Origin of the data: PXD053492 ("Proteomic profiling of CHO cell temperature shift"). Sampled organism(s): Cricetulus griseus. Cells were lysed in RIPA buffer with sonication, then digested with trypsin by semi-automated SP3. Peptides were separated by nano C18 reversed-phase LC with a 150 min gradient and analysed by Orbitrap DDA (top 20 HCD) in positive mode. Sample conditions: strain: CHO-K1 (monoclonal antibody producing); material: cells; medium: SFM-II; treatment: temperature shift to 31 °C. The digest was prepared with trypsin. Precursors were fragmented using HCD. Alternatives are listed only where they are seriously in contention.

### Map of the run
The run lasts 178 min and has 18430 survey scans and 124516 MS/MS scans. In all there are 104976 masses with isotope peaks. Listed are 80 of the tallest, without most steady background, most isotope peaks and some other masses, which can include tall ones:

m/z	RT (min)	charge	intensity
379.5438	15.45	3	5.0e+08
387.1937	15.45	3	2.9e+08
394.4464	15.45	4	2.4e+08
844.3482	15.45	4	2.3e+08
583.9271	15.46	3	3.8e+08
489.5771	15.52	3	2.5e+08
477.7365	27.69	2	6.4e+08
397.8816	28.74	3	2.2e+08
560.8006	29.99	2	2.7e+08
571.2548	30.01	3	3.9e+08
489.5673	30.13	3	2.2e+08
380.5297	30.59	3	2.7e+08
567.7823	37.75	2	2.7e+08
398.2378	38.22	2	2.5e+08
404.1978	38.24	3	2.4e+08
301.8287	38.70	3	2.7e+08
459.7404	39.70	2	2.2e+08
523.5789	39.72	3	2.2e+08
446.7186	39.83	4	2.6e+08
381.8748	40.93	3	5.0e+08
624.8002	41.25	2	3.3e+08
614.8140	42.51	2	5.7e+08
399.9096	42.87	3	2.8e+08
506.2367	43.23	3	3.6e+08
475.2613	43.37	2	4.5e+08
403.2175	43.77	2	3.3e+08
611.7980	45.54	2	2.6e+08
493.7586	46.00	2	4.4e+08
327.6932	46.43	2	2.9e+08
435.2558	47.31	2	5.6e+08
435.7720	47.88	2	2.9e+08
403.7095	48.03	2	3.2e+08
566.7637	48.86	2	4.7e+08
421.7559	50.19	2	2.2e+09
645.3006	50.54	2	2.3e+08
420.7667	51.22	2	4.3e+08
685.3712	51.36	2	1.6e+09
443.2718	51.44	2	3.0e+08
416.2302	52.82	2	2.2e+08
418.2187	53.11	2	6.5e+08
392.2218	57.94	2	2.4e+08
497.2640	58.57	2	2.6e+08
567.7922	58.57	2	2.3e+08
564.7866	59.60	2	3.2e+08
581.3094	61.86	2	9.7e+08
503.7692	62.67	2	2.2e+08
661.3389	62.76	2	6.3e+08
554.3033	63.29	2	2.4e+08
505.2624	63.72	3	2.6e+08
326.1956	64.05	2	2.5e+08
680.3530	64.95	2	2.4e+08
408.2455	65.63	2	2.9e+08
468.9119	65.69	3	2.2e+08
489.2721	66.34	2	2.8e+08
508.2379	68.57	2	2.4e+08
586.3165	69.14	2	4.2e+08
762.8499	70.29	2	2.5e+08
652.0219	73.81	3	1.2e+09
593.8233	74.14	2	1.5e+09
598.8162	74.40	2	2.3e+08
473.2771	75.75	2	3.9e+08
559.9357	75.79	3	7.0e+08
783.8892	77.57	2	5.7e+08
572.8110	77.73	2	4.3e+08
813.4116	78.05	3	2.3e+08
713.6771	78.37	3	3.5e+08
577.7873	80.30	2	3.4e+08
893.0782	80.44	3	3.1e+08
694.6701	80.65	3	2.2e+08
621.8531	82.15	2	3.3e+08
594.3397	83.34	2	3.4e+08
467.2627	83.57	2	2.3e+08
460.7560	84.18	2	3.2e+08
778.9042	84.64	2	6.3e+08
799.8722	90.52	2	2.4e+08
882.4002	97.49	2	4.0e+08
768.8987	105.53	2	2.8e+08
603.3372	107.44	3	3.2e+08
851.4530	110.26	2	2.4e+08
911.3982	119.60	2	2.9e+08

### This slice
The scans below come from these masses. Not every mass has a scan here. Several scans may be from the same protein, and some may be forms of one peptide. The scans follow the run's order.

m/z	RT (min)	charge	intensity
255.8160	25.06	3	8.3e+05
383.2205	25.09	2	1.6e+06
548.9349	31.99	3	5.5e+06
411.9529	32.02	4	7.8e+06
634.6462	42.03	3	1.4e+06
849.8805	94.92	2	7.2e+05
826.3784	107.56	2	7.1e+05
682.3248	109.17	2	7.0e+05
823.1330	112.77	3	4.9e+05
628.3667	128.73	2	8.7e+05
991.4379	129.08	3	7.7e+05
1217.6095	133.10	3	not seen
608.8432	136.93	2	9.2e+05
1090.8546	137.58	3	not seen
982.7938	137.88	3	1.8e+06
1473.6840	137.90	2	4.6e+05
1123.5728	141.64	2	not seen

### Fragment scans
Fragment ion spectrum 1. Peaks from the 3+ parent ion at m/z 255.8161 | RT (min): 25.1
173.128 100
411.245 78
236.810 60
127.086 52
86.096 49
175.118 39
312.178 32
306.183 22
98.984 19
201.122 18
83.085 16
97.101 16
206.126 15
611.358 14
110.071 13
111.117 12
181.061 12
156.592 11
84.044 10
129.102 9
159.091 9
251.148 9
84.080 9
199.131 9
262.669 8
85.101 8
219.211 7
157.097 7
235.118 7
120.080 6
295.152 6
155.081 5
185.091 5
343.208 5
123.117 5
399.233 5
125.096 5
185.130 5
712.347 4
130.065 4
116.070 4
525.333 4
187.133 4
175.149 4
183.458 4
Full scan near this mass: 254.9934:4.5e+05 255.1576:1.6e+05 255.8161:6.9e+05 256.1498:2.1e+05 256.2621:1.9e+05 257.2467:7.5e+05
Marked peaks: 175.118 y1 +R | 312.178 y2 +H | 156.592 y2^2 | 411.245 y3 +V | 206.126 y3^2 | 262.669 y4^2 +I | 611.358 y5 +S | 306.183 y5^2 | 236.810 y6^3 +P | 155.081 b2 +GP | 295.152 y2-NH3 | 127.086 a2 | 157.097 PS-CO internal | 173.128 SI-CO internal | 185.091 PS internal | 201.122 SI internal | 86.096 imm L/I | 110.071 imm H
Sequence: GPSIVHR (confident)
Protein: Actin, cytoplasmic 1 (ACTB, P48975)

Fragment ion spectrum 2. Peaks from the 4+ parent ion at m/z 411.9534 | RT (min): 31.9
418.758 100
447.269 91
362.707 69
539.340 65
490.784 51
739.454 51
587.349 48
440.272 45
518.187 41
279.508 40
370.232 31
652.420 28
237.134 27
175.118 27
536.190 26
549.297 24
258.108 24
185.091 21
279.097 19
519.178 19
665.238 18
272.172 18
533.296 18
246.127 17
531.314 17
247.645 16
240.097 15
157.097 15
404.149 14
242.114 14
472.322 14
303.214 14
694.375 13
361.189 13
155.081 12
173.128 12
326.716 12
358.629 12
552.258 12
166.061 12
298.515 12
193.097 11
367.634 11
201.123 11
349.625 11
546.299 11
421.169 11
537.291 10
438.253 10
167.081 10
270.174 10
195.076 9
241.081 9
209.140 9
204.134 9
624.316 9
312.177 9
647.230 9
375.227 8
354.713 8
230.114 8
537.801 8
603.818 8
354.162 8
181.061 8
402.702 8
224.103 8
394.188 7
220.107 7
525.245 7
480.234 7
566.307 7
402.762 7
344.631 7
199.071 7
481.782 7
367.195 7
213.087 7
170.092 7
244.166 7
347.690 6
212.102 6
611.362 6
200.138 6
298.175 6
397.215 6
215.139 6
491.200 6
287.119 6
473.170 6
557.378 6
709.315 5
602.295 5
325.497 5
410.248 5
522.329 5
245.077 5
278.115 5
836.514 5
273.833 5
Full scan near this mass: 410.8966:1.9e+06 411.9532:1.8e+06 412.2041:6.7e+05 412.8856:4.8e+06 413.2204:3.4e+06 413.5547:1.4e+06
Marked peaks: 303.214 y2 +RK | 440.272 y3 +H | 539.340 y4 +V | 270.174 y4^2 | 652.420 y5 +I | 326.716 y5^2 | 739.454 y6 +S | 370.232 y6^2 | 836.514 y7 +P | 418.758 y7^2 | 279.508 y7^3 | 447.269 y8^2 +G | 298.515 y8^3 | 490.784 y9^2 +S | 258.108 b2 +QE | 421.169 b3 +Y | 665.238 b5 +DE | 410.248 y7-NH3^2 | 481.782 y9-H2O^2 | 546.299 y10-H2O^2 | 603.818 y11-H2O^2 | 240.097 b2-H2O | 241.081 b2-NH3 | 518.187 b4-H2O | 647.230 b5-H2O | 230.114 a2 | 155.081 GP internal | 157.097 PS-CO internal | 167.081 PS-H2O internal | 173.128 SI-CO internal | 185.091 PS internal | 201.123 SI internal | 209.140 VH-CO internal | 224.103 SGP-H2O internal | 237.134 VH internal | 242.114 SGP internal | 245.077 DE internal | 279.097 YD internal | 298.175 PSI internal
Sequence: QEYDESGPSIVHRK (confident)
Protein: Actin, cytoplasmic 1 (ACTB, P48975)

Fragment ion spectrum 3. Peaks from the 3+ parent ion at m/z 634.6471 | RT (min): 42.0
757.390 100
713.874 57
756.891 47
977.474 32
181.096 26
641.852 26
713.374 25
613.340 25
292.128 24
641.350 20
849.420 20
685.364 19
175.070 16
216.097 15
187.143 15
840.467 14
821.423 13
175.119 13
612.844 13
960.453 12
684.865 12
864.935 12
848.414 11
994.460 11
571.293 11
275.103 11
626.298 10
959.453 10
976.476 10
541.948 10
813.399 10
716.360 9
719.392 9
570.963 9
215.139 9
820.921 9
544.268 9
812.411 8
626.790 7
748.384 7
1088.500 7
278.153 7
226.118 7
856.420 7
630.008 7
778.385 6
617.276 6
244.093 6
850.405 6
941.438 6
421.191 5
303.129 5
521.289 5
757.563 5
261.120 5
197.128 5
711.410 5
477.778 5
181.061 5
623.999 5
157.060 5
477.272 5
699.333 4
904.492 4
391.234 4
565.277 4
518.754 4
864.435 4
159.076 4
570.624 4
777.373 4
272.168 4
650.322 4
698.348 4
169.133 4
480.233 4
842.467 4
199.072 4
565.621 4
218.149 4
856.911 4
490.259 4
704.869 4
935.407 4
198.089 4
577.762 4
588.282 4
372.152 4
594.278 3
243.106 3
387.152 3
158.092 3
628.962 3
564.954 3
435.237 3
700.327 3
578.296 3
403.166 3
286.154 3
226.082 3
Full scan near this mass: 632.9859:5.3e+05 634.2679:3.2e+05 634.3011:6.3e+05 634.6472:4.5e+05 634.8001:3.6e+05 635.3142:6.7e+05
Marked peaks: 175.119 y1 +R | 272.168 y2 +P | 477.272 y8^2 | 612.844 y11^2 +PSS | 641.350 y12^2 +G | 684.865 y13^2 +S | 713.374 y14^2 +G | 756.891 y15^2 +S | 820.921 y16^2 +Q | 864.435 y17^2 +S | 175.070 b2 +SS | 158.092 y1-NH3 | 704.869 y14-NH3^2 | 748.384 y15-NH3^2 | 812.411 y16-NH3^2 | 157.060 b2-H2O | 244.093 b3-H2O | 372.152 b4-H2O | 303.129 SSQ internal | 477.778 y8^2 13C | 641.852 y12^2 13C | 685.364 y13^2 13C | 821.423 y16^2 13C
Sequence: SSSQSGSGPSSPESIVRPR (confident)
Protein: Leucine-rich repeat and calponin homology domain-containing protein 4 (Lrch4, A0A3L7HPC6)

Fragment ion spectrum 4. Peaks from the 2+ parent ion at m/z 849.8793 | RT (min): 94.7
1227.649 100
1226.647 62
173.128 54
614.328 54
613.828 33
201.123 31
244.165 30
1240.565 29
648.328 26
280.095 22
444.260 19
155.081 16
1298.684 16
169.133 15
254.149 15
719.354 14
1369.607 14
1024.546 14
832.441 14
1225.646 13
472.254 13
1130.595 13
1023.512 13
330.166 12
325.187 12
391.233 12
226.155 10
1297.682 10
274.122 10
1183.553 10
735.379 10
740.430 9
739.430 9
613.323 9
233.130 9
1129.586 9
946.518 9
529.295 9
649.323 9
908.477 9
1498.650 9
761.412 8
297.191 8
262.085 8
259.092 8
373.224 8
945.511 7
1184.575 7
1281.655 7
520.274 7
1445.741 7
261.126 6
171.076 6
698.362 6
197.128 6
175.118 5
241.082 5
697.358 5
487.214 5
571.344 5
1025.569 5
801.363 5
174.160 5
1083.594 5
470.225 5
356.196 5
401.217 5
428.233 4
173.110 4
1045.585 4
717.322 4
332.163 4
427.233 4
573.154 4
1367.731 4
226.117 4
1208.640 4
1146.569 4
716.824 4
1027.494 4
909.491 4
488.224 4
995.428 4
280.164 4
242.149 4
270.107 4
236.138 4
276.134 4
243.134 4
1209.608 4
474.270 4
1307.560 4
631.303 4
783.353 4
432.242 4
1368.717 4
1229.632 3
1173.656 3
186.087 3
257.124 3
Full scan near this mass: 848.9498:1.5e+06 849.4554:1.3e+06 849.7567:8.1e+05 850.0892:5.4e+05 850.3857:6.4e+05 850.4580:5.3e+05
Marked peaks: 244.165 y2 +PK | 391.233 y3 +F | 520.274 y4 +E | 648.328 y5 +Q | 761.412 y6 +I | 908.477 y7 +F | 1023.512 y8 +D | 1183.553 y9 +C(cam) | 1240.565 y10 +G | 1369.607 y11 +E | 1498.650 y12 +E | 201.123 b2 +SL | 330.166 b3 +E | 226.155 y2-H2O | 373.224 y3-H2O | 631.303 y5-NH3 | 173.128 a2
Sequence: SLEEGC(cam)DFIQEFPK (confident)
Protein: Cytosolic Fe-S cluster assembly factor NUBP2 (NUBP2, A0A8C2N5J4)
Looks chimeric with: GPVFAPPYEPLPEGVK [z=2] - 155.081 b2 | 254.149 b3 | 401.217 b4 | 432.242 y4 | 472.254 b5 | 529.295 y5 | 739.430 y7 | 1225.646 y11

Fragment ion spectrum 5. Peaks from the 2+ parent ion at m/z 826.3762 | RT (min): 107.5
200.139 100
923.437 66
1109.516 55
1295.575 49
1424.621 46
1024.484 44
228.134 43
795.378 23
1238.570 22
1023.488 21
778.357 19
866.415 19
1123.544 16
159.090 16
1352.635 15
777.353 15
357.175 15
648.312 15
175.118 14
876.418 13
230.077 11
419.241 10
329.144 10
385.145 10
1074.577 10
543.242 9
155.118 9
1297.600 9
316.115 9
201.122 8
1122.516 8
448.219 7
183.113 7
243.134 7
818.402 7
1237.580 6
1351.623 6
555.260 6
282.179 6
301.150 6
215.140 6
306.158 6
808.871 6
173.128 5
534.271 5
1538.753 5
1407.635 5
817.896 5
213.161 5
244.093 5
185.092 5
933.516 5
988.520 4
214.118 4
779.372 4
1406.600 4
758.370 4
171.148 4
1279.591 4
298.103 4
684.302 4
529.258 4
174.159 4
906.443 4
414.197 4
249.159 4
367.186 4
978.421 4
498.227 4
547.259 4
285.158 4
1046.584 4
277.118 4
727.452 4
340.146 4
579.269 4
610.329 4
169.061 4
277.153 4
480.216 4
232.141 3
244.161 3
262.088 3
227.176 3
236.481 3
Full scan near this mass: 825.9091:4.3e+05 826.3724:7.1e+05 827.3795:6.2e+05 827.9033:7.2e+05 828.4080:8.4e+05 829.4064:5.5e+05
Marked peaks: 175.118 y1 +R | 306.158 y2 +M | 419.241 y3 +I | 534.271 y4 +D | 648.312 y5 +N | 795.378 y6 +F | 866.415 y7 +A | 923.437 y8 +G | 1109.516 y9 +W | 555.260 y9^2 | 1295.575 y11 +GE | 1424.621 y12 +E | 228.134 b2 +NI | 357.175 b3 +E | 414.197 b4 +G | 543.242 b5 +E | 778.357 y6-NH3 | 1406.600 y12-H2O | 340.146 b3-NH3 | 200.139 a2 | 215.140 IE-CO internal | 230.077 ND internal | 243.134 IE internal | 298.103 EGE-H2O internal | 316.115 EGE internal | 159.090 imm W
Sequence: NIEGEWGAFNDIMR (confident)
Protein: Cytoplasmic dynein 1 heavy chain 1 (Dync1h1, A0A8C2QIZ6)

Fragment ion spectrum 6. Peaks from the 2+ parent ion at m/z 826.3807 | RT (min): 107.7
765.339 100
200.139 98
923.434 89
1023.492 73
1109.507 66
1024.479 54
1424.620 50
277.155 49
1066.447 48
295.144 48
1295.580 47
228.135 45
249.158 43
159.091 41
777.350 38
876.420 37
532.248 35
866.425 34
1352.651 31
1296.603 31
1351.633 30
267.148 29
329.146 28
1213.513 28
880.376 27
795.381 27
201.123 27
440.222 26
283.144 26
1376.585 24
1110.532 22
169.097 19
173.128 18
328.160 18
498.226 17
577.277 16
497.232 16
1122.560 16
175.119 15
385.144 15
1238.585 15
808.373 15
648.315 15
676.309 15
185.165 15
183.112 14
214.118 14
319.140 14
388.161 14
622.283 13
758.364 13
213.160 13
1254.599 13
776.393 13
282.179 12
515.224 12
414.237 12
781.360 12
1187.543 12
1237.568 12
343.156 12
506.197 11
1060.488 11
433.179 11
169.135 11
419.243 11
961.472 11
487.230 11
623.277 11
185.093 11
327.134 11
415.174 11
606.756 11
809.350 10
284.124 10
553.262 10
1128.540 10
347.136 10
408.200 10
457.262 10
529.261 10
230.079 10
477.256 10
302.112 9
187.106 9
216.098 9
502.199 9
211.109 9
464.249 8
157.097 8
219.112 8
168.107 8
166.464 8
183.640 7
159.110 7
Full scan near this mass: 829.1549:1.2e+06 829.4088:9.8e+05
Same precursor as scan 5 and at about the same time. The peaks in common include scan 5's y3, y5, y6, y7, y8, y9, y11 and y12.
Marked peaks: 175.119 y1 +R | 419.243 y3 +IM | 648.315 y5 +ND | 795.381 y6 +F | 866.425 y7 +A | 923.434 y8 +G | 1109.507 y9 +W | 1238.585 y10 +E | 1295.580 y11 +G | 1424.620 y12 +E | 228.135 b2 +NI | 211.109 b2-NH3 | 200.139 a2 | 159.091 imm W
Sequence: NIEGEWGAFNDIMR (confident)
Protein: Cytoplasmic dynein 1 heavy chain 1 (Dync1h1, A0A8C2QIZ6)

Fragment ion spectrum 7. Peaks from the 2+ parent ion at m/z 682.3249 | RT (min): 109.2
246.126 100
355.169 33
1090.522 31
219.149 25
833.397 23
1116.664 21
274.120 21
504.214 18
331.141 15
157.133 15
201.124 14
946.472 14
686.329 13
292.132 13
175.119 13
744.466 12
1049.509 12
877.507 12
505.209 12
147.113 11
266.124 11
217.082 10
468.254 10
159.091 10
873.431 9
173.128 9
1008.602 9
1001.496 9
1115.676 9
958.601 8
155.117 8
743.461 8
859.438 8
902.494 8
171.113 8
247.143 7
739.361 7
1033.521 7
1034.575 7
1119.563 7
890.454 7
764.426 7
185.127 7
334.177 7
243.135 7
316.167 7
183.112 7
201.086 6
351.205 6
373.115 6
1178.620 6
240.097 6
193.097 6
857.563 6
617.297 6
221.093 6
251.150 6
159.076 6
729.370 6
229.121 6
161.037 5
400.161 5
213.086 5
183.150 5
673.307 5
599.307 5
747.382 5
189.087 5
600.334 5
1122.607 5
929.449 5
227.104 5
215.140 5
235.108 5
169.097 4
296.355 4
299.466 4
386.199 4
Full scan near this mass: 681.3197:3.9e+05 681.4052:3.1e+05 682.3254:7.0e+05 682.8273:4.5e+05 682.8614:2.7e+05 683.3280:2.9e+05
Marked peaks: 355.169 y3 +HQA | 468.254 y4 +L | 599.307 y5 +M | 686.329 y6 +S | 833.397 y7 +F | 946.472 y8 +L | 1033.521 y9 +S | 1090.522 y10 +G | 274.120 b2 +C(cam)L | 331.141 b3 +G | 201.086 y2-NH3 | 929.449 y8-NH3 | 400.161 b4-H2O | 246.126 a2 | 673.307 prec-H2O^2
Sequence: C(cam)LGSLFSMLHQA (confident)
Protein: Cytoplasmic dynein 1 heavy chain 1 (Dync1h1, A0A8C2QIZ6)

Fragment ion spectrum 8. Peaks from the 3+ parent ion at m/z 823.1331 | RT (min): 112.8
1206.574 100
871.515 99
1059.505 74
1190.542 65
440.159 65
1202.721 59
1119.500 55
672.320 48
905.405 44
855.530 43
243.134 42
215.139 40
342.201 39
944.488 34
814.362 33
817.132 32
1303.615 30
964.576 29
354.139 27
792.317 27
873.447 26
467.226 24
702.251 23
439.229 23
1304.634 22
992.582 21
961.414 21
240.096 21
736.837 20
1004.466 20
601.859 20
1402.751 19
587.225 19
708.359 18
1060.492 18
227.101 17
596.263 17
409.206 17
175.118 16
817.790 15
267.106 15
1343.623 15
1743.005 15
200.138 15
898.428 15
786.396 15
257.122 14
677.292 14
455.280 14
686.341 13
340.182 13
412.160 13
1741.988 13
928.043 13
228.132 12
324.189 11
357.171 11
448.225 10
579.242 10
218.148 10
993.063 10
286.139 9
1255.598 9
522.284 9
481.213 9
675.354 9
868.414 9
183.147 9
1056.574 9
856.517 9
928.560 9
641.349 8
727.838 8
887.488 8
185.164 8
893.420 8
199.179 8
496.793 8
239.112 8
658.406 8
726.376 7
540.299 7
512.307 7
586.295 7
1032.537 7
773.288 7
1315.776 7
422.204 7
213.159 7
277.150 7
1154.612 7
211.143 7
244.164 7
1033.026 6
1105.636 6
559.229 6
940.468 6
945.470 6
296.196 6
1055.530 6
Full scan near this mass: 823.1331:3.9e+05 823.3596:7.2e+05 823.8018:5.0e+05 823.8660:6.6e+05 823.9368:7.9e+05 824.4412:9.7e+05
Marked peaks: 218.148 y2 +AK | 855.530 y8 | 992.582 y9 +H | 496.793 y9^2 | 1202.721 y11 +PI | 601.859 y11^2 | 1315.776 y12 +L | 658.406 y12^2 | 1741.988 y16 | 871.515 y16^2 | 928.043 y17^2 +I | 257.122 b2 +QQ | 726.376 b6 | 200.138 y2-H2O | 239.112 b2-H2O | 240.096 b2-NH3 | 354.139 b3-NH3 | 467.226 b4-NH3 | 596.263 b5-NH3 | 708.359 b6-H2O | 817.132 prec-H2O^3 | 340.182 EIP internal | 357.171 NIE internal | 540.299 PEISL internal | 1743.005 y16 13C
Sequence: QQNIEIPEISLPIHPIITNVAK (fairly confident)
Protein: Cytoplasmic dynein 1 heavy chain 1 (Dync1h1, A0A8C2QIZ6)

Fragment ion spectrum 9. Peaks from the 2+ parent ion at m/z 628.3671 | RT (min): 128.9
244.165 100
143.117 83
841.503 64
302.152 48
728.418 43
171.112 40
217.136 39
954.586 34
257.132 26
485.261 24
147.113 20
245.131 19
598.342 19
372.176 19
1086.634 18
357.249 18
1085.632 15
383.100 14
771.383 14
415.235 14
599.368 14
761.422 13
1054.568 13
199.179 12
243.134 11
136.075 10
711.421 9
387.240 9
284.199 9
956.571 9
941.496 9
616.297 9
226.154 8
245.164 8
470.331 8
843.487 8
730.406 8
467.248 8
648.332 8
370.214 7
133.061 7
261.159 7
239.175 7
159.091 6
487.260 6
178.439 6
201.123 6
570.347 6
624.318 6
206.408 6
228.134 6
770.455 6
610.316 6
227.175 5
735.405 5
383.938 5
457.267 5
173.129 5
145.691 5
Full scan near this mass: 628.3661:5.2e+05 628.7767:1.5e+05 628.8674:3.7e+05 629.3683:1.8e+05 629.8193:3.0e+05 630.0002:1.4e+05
Marked peaks: 147.113 y1 +K | 244.165 y2 +P | 357.249 y3 +L | 470.331 y4 +L | 728.418 y6 +EE | 841.503 y7 +L | 954.586 y8 +L | 1085.632 y9 +M | 171.112 b2 +GI | 302.152 b3 +M | 415.235 b4 +L | 226.154 y2-H2O | 143.117 a2 | 387.240 a4 | 199.179 LL-CO internal | 217.136 IM-CO internal | 227.175 LL internal | 243.134 LE internal | 245.131 IM internal | 372.176 LEE internal | 485.261 LLEE internal | 487.260 MLLE internal | 1086.634 y9 13C
Sequence: GIMLLEELLPK (confident)
Protein: Mitochondrial fission 1 protein (H671_4g11937, A0A061I7Q0)

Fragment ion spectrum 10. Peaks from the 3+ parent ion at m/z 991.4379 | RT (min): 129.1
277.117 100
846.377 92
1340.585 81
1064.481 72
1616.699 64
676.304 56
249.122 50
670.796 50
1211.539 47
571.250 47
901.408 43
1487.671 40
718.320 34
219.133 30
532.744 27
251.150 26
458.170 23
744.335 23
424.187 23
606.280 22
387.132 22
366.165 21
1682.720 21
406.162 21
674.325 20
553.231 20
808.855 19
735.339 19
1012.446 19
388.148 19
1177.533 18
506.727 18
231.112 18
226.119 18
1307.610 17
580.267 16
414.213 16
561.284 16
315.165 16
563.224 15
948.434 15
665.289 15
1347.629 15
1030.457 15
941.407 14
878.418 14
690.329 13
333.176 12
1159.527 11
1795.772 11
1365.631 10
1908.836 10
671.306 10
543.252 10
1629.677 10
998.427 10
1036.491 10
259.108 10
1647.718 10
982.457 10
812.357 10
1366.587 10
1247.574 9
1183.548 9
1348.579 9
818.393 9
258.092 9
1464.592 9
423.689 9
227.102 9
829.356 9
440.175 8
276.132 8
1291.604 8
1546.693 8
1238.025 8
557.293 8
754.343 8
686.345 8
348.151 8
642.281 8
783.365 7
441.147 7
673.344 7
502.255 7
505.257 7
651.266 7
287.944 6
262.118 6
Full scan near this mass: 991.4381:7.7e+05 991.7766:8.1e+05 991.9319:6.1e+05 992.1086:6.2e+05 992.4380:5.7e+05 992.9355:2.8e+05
Marked peaks: 219.133 y2 +SI | 333.176 y3 +N | 948.434 y8 | 1365.631 y12 | 1682.720 y15 +GME | 1795.772 y16 +L | 258.092 b2 +C(cam)P | 387.132 b3 +E | 458.170 b4 +A | 571.250 b5 +L | 718.320 b6 +F | 846.377 b7 +Q | 1030.457 b9 +PS | 1177.533 b10 +F | 1347.629 b12 +LG | 315.165 y3-H2O | 1348.579 y12-NH3 | 829.356 b7-NH3 | 1012.446 b9-H2O | 1159.527 b10-H2O | 1238.025 b22-H2O^2 | 690.329 a6 | 686.345 PEALFQ internal
Sequence: C(cam)PEALFQPSFLGMESC(cam)GIHETTFNSI (confident)
Protein: Actin, cytoplasmic 1 (ACTB, P48975)

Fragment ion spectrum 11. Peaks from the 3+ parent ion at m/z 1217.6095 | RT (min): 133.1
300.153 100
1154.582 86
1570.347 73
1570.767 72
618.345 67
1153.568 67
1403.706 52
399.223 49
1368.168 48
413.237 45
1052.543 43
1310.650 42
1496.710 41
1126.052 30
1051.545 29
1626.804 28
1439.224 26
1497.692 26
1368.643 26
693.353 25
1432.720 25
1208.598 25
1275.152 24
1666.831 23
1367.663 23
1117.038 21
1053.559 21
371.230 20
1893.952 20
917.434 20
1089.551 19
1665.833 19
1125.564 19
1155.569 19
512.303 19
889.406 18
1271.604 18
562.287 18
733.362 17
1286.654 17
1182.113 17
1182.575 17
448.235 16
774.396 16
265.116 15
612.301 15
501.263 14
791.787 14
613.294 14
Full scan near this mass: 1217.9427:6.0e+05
Marked peaks: 448.235 y4 | 618.345 y6 +GL | 733.362 y7 +D | 1432.720 y13 | 1666.831 y15 +AY | 1893.952 y17 +NL | 1126.052 y20^2 +EEV | 1182.575 y21^2 +I | 1275.152 y23^2 +NA | 1310.650 y24^2 +A | 1368.168 y25^2 +D | 1403.706 y26^2 +A | 1439.224 y27^2 +A | 1496.710 y28^2 +D | 1626.804 y30^2 +LF | 300.153 b3 +VAE | 399.223 b4 +V | 512.303 b5 +L | 774.396 b7 +FD | 1286.654 y12-NH3 | 1052.543 y19-H2O^2 | 1117.038 y20-H2O^2 | 371.230 a4 | 413.237 AEVL internal
Sequence: VAEVLFDAADANAIEEVNLAYEN(deam)VKEVDGLDVSK (tentative); VAEVLFDAADANAIEEVN(deam)LAYENVKEVDGLDVSK (doubtful); VAEVLFDAADAN(deam)AIEEVNLAYENVKEVDGLDVSK (doubtful)
Protein: Cytoplasmic dynein 1 heavy chain 1 (Dync1h1, A0A8C2QIZ6), if the peptide is right

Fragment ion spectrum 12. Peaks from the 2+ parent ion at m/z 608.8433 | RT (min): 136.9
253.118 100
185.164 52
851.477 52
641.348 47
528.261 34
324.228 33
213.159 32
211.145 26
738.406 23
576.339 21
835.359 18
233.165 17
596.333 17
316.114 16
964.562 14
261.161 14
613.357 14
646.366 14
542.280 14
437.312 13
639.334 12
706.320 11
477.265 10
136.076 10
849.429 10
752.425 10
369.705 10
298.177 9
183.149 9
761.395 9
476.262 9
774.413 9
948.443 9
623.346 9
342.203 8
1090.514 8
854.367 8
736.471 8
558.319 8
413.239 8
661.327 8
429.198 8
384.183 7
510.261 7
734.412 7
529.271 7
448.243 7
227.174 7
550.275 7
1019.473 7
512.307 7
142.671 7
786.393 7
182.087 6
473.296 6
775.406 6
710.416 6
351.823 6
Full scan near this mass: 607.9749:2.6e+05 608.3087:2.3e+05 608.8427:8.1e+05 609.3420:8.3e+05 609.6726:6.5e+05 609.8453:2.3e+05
Marked peaks: 253.118 y2 +FS | 576.339 y5 +PLL | 213.159 b2 +LV | 413.239 b4 +AE | 528.261 b5 +D | 641.348 b6 +I | 738.406 b7 +P | 851.477 b8 +L | 964.562 b9 +L | 558.319 y5-H2O | 510.261 b5-H2O | 623.346 b6-H2O | 185.164 a2 | 613.357 a6 | 183.149 IP-CO internal | 211.145 IP internal | 227.174 LL internal | 233.165 LF-CO internal | 261.161 LF internal | 316.114 AED internal | 324.228 IPL internal | 429.198 AEDI internal | 437.312 IPLL internal
Sequence: LVAEDIPLLFS (confident)
Protein: Cytoplasmic dynein 1 heavy chain 1 (Dync1h1, A0A8C2QIZ6)

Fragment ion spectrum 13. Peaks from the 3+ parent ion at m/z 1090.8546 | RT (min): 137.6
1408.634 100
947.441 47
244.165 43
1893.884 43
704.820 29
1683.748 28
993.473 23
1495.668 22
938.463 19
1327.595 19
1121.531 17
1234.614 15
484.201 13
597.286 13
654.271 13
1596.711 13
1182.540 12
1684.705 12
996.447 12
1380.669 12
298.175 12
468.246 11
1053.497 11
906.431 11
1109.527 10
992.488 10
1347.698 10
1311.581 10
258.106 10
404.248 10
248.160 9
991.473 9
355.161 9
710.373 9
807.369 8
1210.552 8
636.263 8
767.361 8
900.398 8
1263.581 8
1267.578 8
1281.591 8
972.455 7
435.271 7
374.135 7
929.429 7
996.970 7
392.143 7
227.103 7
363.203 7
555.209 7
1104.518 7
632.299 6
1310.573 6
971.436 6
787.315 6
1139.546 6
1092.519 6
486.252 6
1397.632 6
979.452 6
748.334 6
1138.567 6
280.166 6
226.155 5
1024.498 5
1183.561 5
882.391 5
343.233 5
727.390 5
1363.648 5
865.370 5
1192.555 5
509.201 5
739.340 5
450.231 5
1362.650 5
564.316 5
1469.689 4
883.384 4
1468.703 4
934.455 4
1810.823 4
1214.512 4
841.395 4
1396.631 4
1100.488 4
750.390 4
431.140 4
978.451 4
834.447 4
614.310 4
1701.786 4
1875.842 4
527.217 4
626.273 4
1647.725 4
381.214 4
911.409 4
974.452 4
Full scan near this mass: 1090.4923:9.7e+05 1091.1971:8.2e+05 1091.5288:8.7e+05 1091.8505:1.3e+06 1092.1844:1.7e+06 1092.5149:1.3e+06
Marked peaks: 244.165 y2 +PK | 343.233 y3 +V | 807.369 y7 | 906.431 y8 +V | 993.473 y9 +S | 1121.531 y10 +Q | 1234.614 y11 +I | 1347.698 y12 +L | 258.106 b3 +GEA | 787.315 b8 | 900.398 b9 +I | 971.436 b10 +A | 1100.488 b11 +E | 1214.512 b12 +N | 1327.595 b13 +L | 1810.823 b17 | 226.155 y2-H2O | 1104.518 y10-NH3 | 882.391 b9-H2O | 1310.573 b13-NH3 | 355.161 PEQ internal | 431.140 DEGE internal | 468.246 LPEQ internal | 484.201 PEQE internal | 597.286 PEQEI internal | 710.373 PEQEIL internal | 1311.581 b13-NH3 13C
Sequence: GEAVDEGEIAENLPEQEILIQSVCETMVPK (confident)
Protein: Cytoplasmic dynein 1 heavy chain 1 (Dync1h1, A0A8C2QIZ6)

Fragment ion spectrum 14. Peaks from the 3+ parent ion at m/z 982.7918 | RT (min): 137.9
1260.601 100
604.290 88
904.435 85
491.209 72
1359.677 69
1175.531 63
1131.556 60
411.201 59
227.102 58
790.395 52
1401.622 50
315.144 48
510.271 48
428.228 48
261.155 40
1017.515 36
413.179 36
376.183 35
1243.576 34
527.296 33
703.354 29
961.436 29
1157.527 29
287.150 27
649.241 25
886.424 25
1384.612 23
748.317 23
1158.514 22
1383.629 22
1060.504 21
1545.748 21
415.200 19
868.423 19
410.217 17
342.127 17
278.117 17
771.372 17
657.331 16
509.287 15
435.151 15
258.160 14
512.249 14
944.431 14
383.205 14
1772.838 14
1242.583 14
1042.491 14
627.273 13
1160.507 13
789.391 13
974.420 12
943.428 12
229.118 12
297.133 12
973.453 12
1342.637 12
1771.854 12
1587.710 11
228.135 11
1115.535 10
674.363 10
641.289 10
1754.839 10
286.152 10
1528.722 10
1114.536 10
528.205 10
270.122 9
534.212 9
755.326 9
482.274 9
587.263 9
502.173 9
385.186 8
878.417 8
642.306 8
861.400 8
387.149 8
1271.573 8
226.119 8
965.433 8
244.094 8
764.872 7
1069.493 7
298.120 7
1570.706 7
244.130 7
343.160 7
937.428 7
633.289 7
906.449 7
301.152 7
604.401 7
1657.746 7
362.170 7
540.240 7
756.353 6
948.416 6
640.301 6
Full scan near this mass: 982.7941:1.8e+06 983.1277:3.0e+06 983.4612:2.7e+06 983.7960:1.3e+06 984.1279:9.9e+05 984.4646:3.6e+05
Marked peaks: 261.155 y2 +NK | 376.183 y3 +D | 491.209 y4 +D | 604.290 y5 +L | 703.354 y6 +V | 790.395 y7 +S | 904.435 y8 +N | 1017.515 y9 +L | 1131.556 y10 +N | 1260.601 y11 +E | 1359.677 y12 +V | 1545.748 y13 +W | 1771.854 y15 +PE | 886.424 y15^2 | 315.144 b2 +QW | 428.228 b3 +I | 527.296 b4 +V | 674.363 b5 +F | 789.391 b6 +D | 961.436 b8 +GD | 1060.504 b9 +V | 1175.531 b10 +D | 1401.622 b12 +PE | 1587.710 b13 +W | 244.130 y2-NH3 | 587.263 y5-NH3 | 1114.536 y10-NH3 | 1242.583 y11-H2O | 1243.576 y11-NH3 | 1342.637 y12-NH3 | 1528.722 y13-NH3 | 764.872 y13-NH3^2 | 1657.746 y14-NH3 | 297.133 b2-H2O | 298.120 b2-NH3 | 410.217 b3-H2O | 411.201 b3-NH3 | 509.287 b4-H2O | 510.271 b4-NH3 | 657.331 b5-NH3 | 771.372 b6-H2O | 943.428 b8-H2O | 1042.491 b9-H2O | 1157.527 b10-H2O | 1158.514 b10-NH3 | 1383.629 b12-H2O | 1384.612 b12-NH3 | 287.150 a2 | 227.102 PE internal | 228.135 NL internal | 229.118 VE internal | 244.094 EN internal | 258.160 WV-CO internal | 286.152 WV internal | 301.152 NSV internal | 342.127 DPE internal | 343.160 VEN internal | 362.170 VFD internal | 387.149 DGDV internal | 413.179 PEW internal | 435.151 FDGD internal | 512.249 PEWV internal | 528.205 DPEW internal | 641.289 PEWVE internal | 944.431 b8-H2O 13C | 1115.535 y10-NH3 13C
Sequence: QWIVFDGDVDPEWVENLNSVLDDNK (confident)
Protein: Cytoplasmic dynein 1 heavy chain 1 (Dync1h1, A0A8C2QIZ6)

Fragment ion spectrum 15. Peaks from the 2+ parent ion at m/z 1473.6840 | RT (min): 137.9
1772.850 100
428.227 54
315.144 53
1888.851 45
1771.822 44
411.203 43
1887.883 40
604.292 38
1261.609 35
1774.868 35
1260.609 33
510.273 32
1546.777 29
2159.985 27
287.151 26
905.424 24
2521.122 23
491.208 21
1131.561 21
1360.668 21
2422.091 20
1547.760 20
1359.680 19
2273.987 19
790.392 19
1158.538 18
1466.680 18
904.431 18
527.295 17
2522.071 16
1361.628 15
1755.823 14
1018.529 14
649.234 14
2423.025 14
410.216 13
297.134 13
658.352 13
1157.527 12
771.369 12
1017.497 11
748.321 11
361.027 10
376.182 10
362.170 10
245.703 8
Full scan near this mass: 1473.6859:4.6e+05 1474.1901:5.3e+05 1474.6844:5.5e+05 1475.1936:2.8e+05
The same neutral mass as scan 14, at another charge and at about the same time. The peaks in common include that scan's y4, y5, y7, y8, y10, y11, y12 and y15.
Marked peaks: 376.182 y3 +DNK | 491.208 y4 +D | 604.292 y5 +L | 790.392 y7 +SV | 904.431 y8 +N | 1131.561 y10 +NL | 1260.609 y11 +E | 1359.680 y12 +V | 1771.822 y15 +PEW | 315.144 b2 +QW | 428.227 b3 +I | 527.295 b4 +V | 297.134 b2-H2O | 410.216 b3-H2O | 411.203 b3-NH3 | 510.273 b4-NH3 | 771.369 b6-H2O | 1157.527 b10-H2O | 287.151 a2 | 362.170 VFD internal | 1261.609 y11 13C
Sequence: QWIVFDGDVDPEWVENLNSVLDDNK (confident)
Protein: Cytoplasmic dynein 1 heavy chain 1 (Dync1h1, A0A8C2QIZ6)

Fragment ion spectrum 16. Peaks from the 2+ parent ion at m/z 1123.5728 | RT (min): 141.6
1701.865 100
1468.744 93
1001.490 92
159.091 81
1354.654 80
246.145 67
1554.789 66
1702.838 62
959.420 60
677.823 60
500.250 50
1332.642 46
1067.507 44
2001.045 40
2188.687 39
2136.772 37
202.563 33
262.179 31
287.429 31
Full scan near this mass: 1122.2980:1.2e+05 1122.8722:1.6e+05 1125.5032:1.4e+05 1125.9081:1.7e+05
Marked peaks: 246.145 y2 +NL | 500.250 b4 | 1354.654 b13 | 677.823 b13^2 | 1554.789 b15 +IS | 1701.865 b16 +F | 2001.045 b18 +WL | 159.091 imm W
Sequence: LDRDPASGTALQEISFWLNL (fairly confident)
Protein: Cytoplasmic dynein 1 heavy chain 1 (Dync1h1, A0A8C2QIZ6)

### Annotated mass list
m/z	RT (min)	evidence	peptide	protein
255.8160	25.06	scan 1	GPSIVHR	ACTB
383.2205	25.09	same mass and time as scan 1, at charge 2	GPSIVHR	ACTB
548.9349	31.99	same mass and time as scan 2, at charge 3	QEYDESGPSIVHRK	ACTB
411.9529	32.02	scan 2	QEYDESGPSIVHRK	ACTB
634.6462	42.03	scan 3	SSSQSGSGPSSPESIVRPR	Lrch4
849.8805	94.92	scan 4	SLEEGC(cam)DFIQEFPK	NUBP2
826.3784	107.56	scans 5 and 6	NIEGEWGAFNDIMR	Dync1h1
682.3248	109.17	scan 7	C(cam)LGSLFSMLHQA	Dync1h1
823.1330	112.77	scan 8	QQNIEIPEISLPIHPIITNVAK	Dync1h1
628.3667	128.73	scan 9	GIMLLEELLPK	Mitochondrial fission 1 protein (A0A061I7Q0)
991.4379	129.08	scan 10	C(cam)PEALFQPSFLGMESC(cam)GIHETTFNSI	ACTB
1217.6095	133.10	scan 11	VAEVLFDAADANAIEEVNLAYEN(deam)VKEVDGLDVSK (uncertain)	Dync1h1, if the peptide is right
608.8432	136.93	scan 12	LVAEDIPLLFS	Dync1h1
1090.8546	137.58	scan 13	GEAVDEGEIAENLPEQEILIQSVCETMVPK	Dync1h1
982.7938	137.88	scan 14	QWIVFDGDVDPEWVENLNSVLDDNK	Dync1h1
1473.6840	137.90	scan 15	QWIVFDGDVDPEWVENLNSVLDDNK	Dync1h1
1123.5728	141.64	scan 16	LDRDPASGTALQEISFWLNL	Dync1h1

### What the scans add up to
- Scans 1, 2 and 10: 3 peptides of Actin, cytoplasmic 1 (ACTB, P48975). These scans cover residues 257-282 and 360-373 of its 375 residues.
- Scans 5, 6, 7, 8, 12, 13, 14, 15 and 16: 7 peptides of Cytoplasmic dynein 1 heavy chain 1 (Dync1h1, A0A8C2QIZ6). These scans cover residues 201-222, 266-285, 1217-1230, 2123-2163, 2303-2327 and 2458-2469 of its 4650 residues. Scan 11 may belong here too.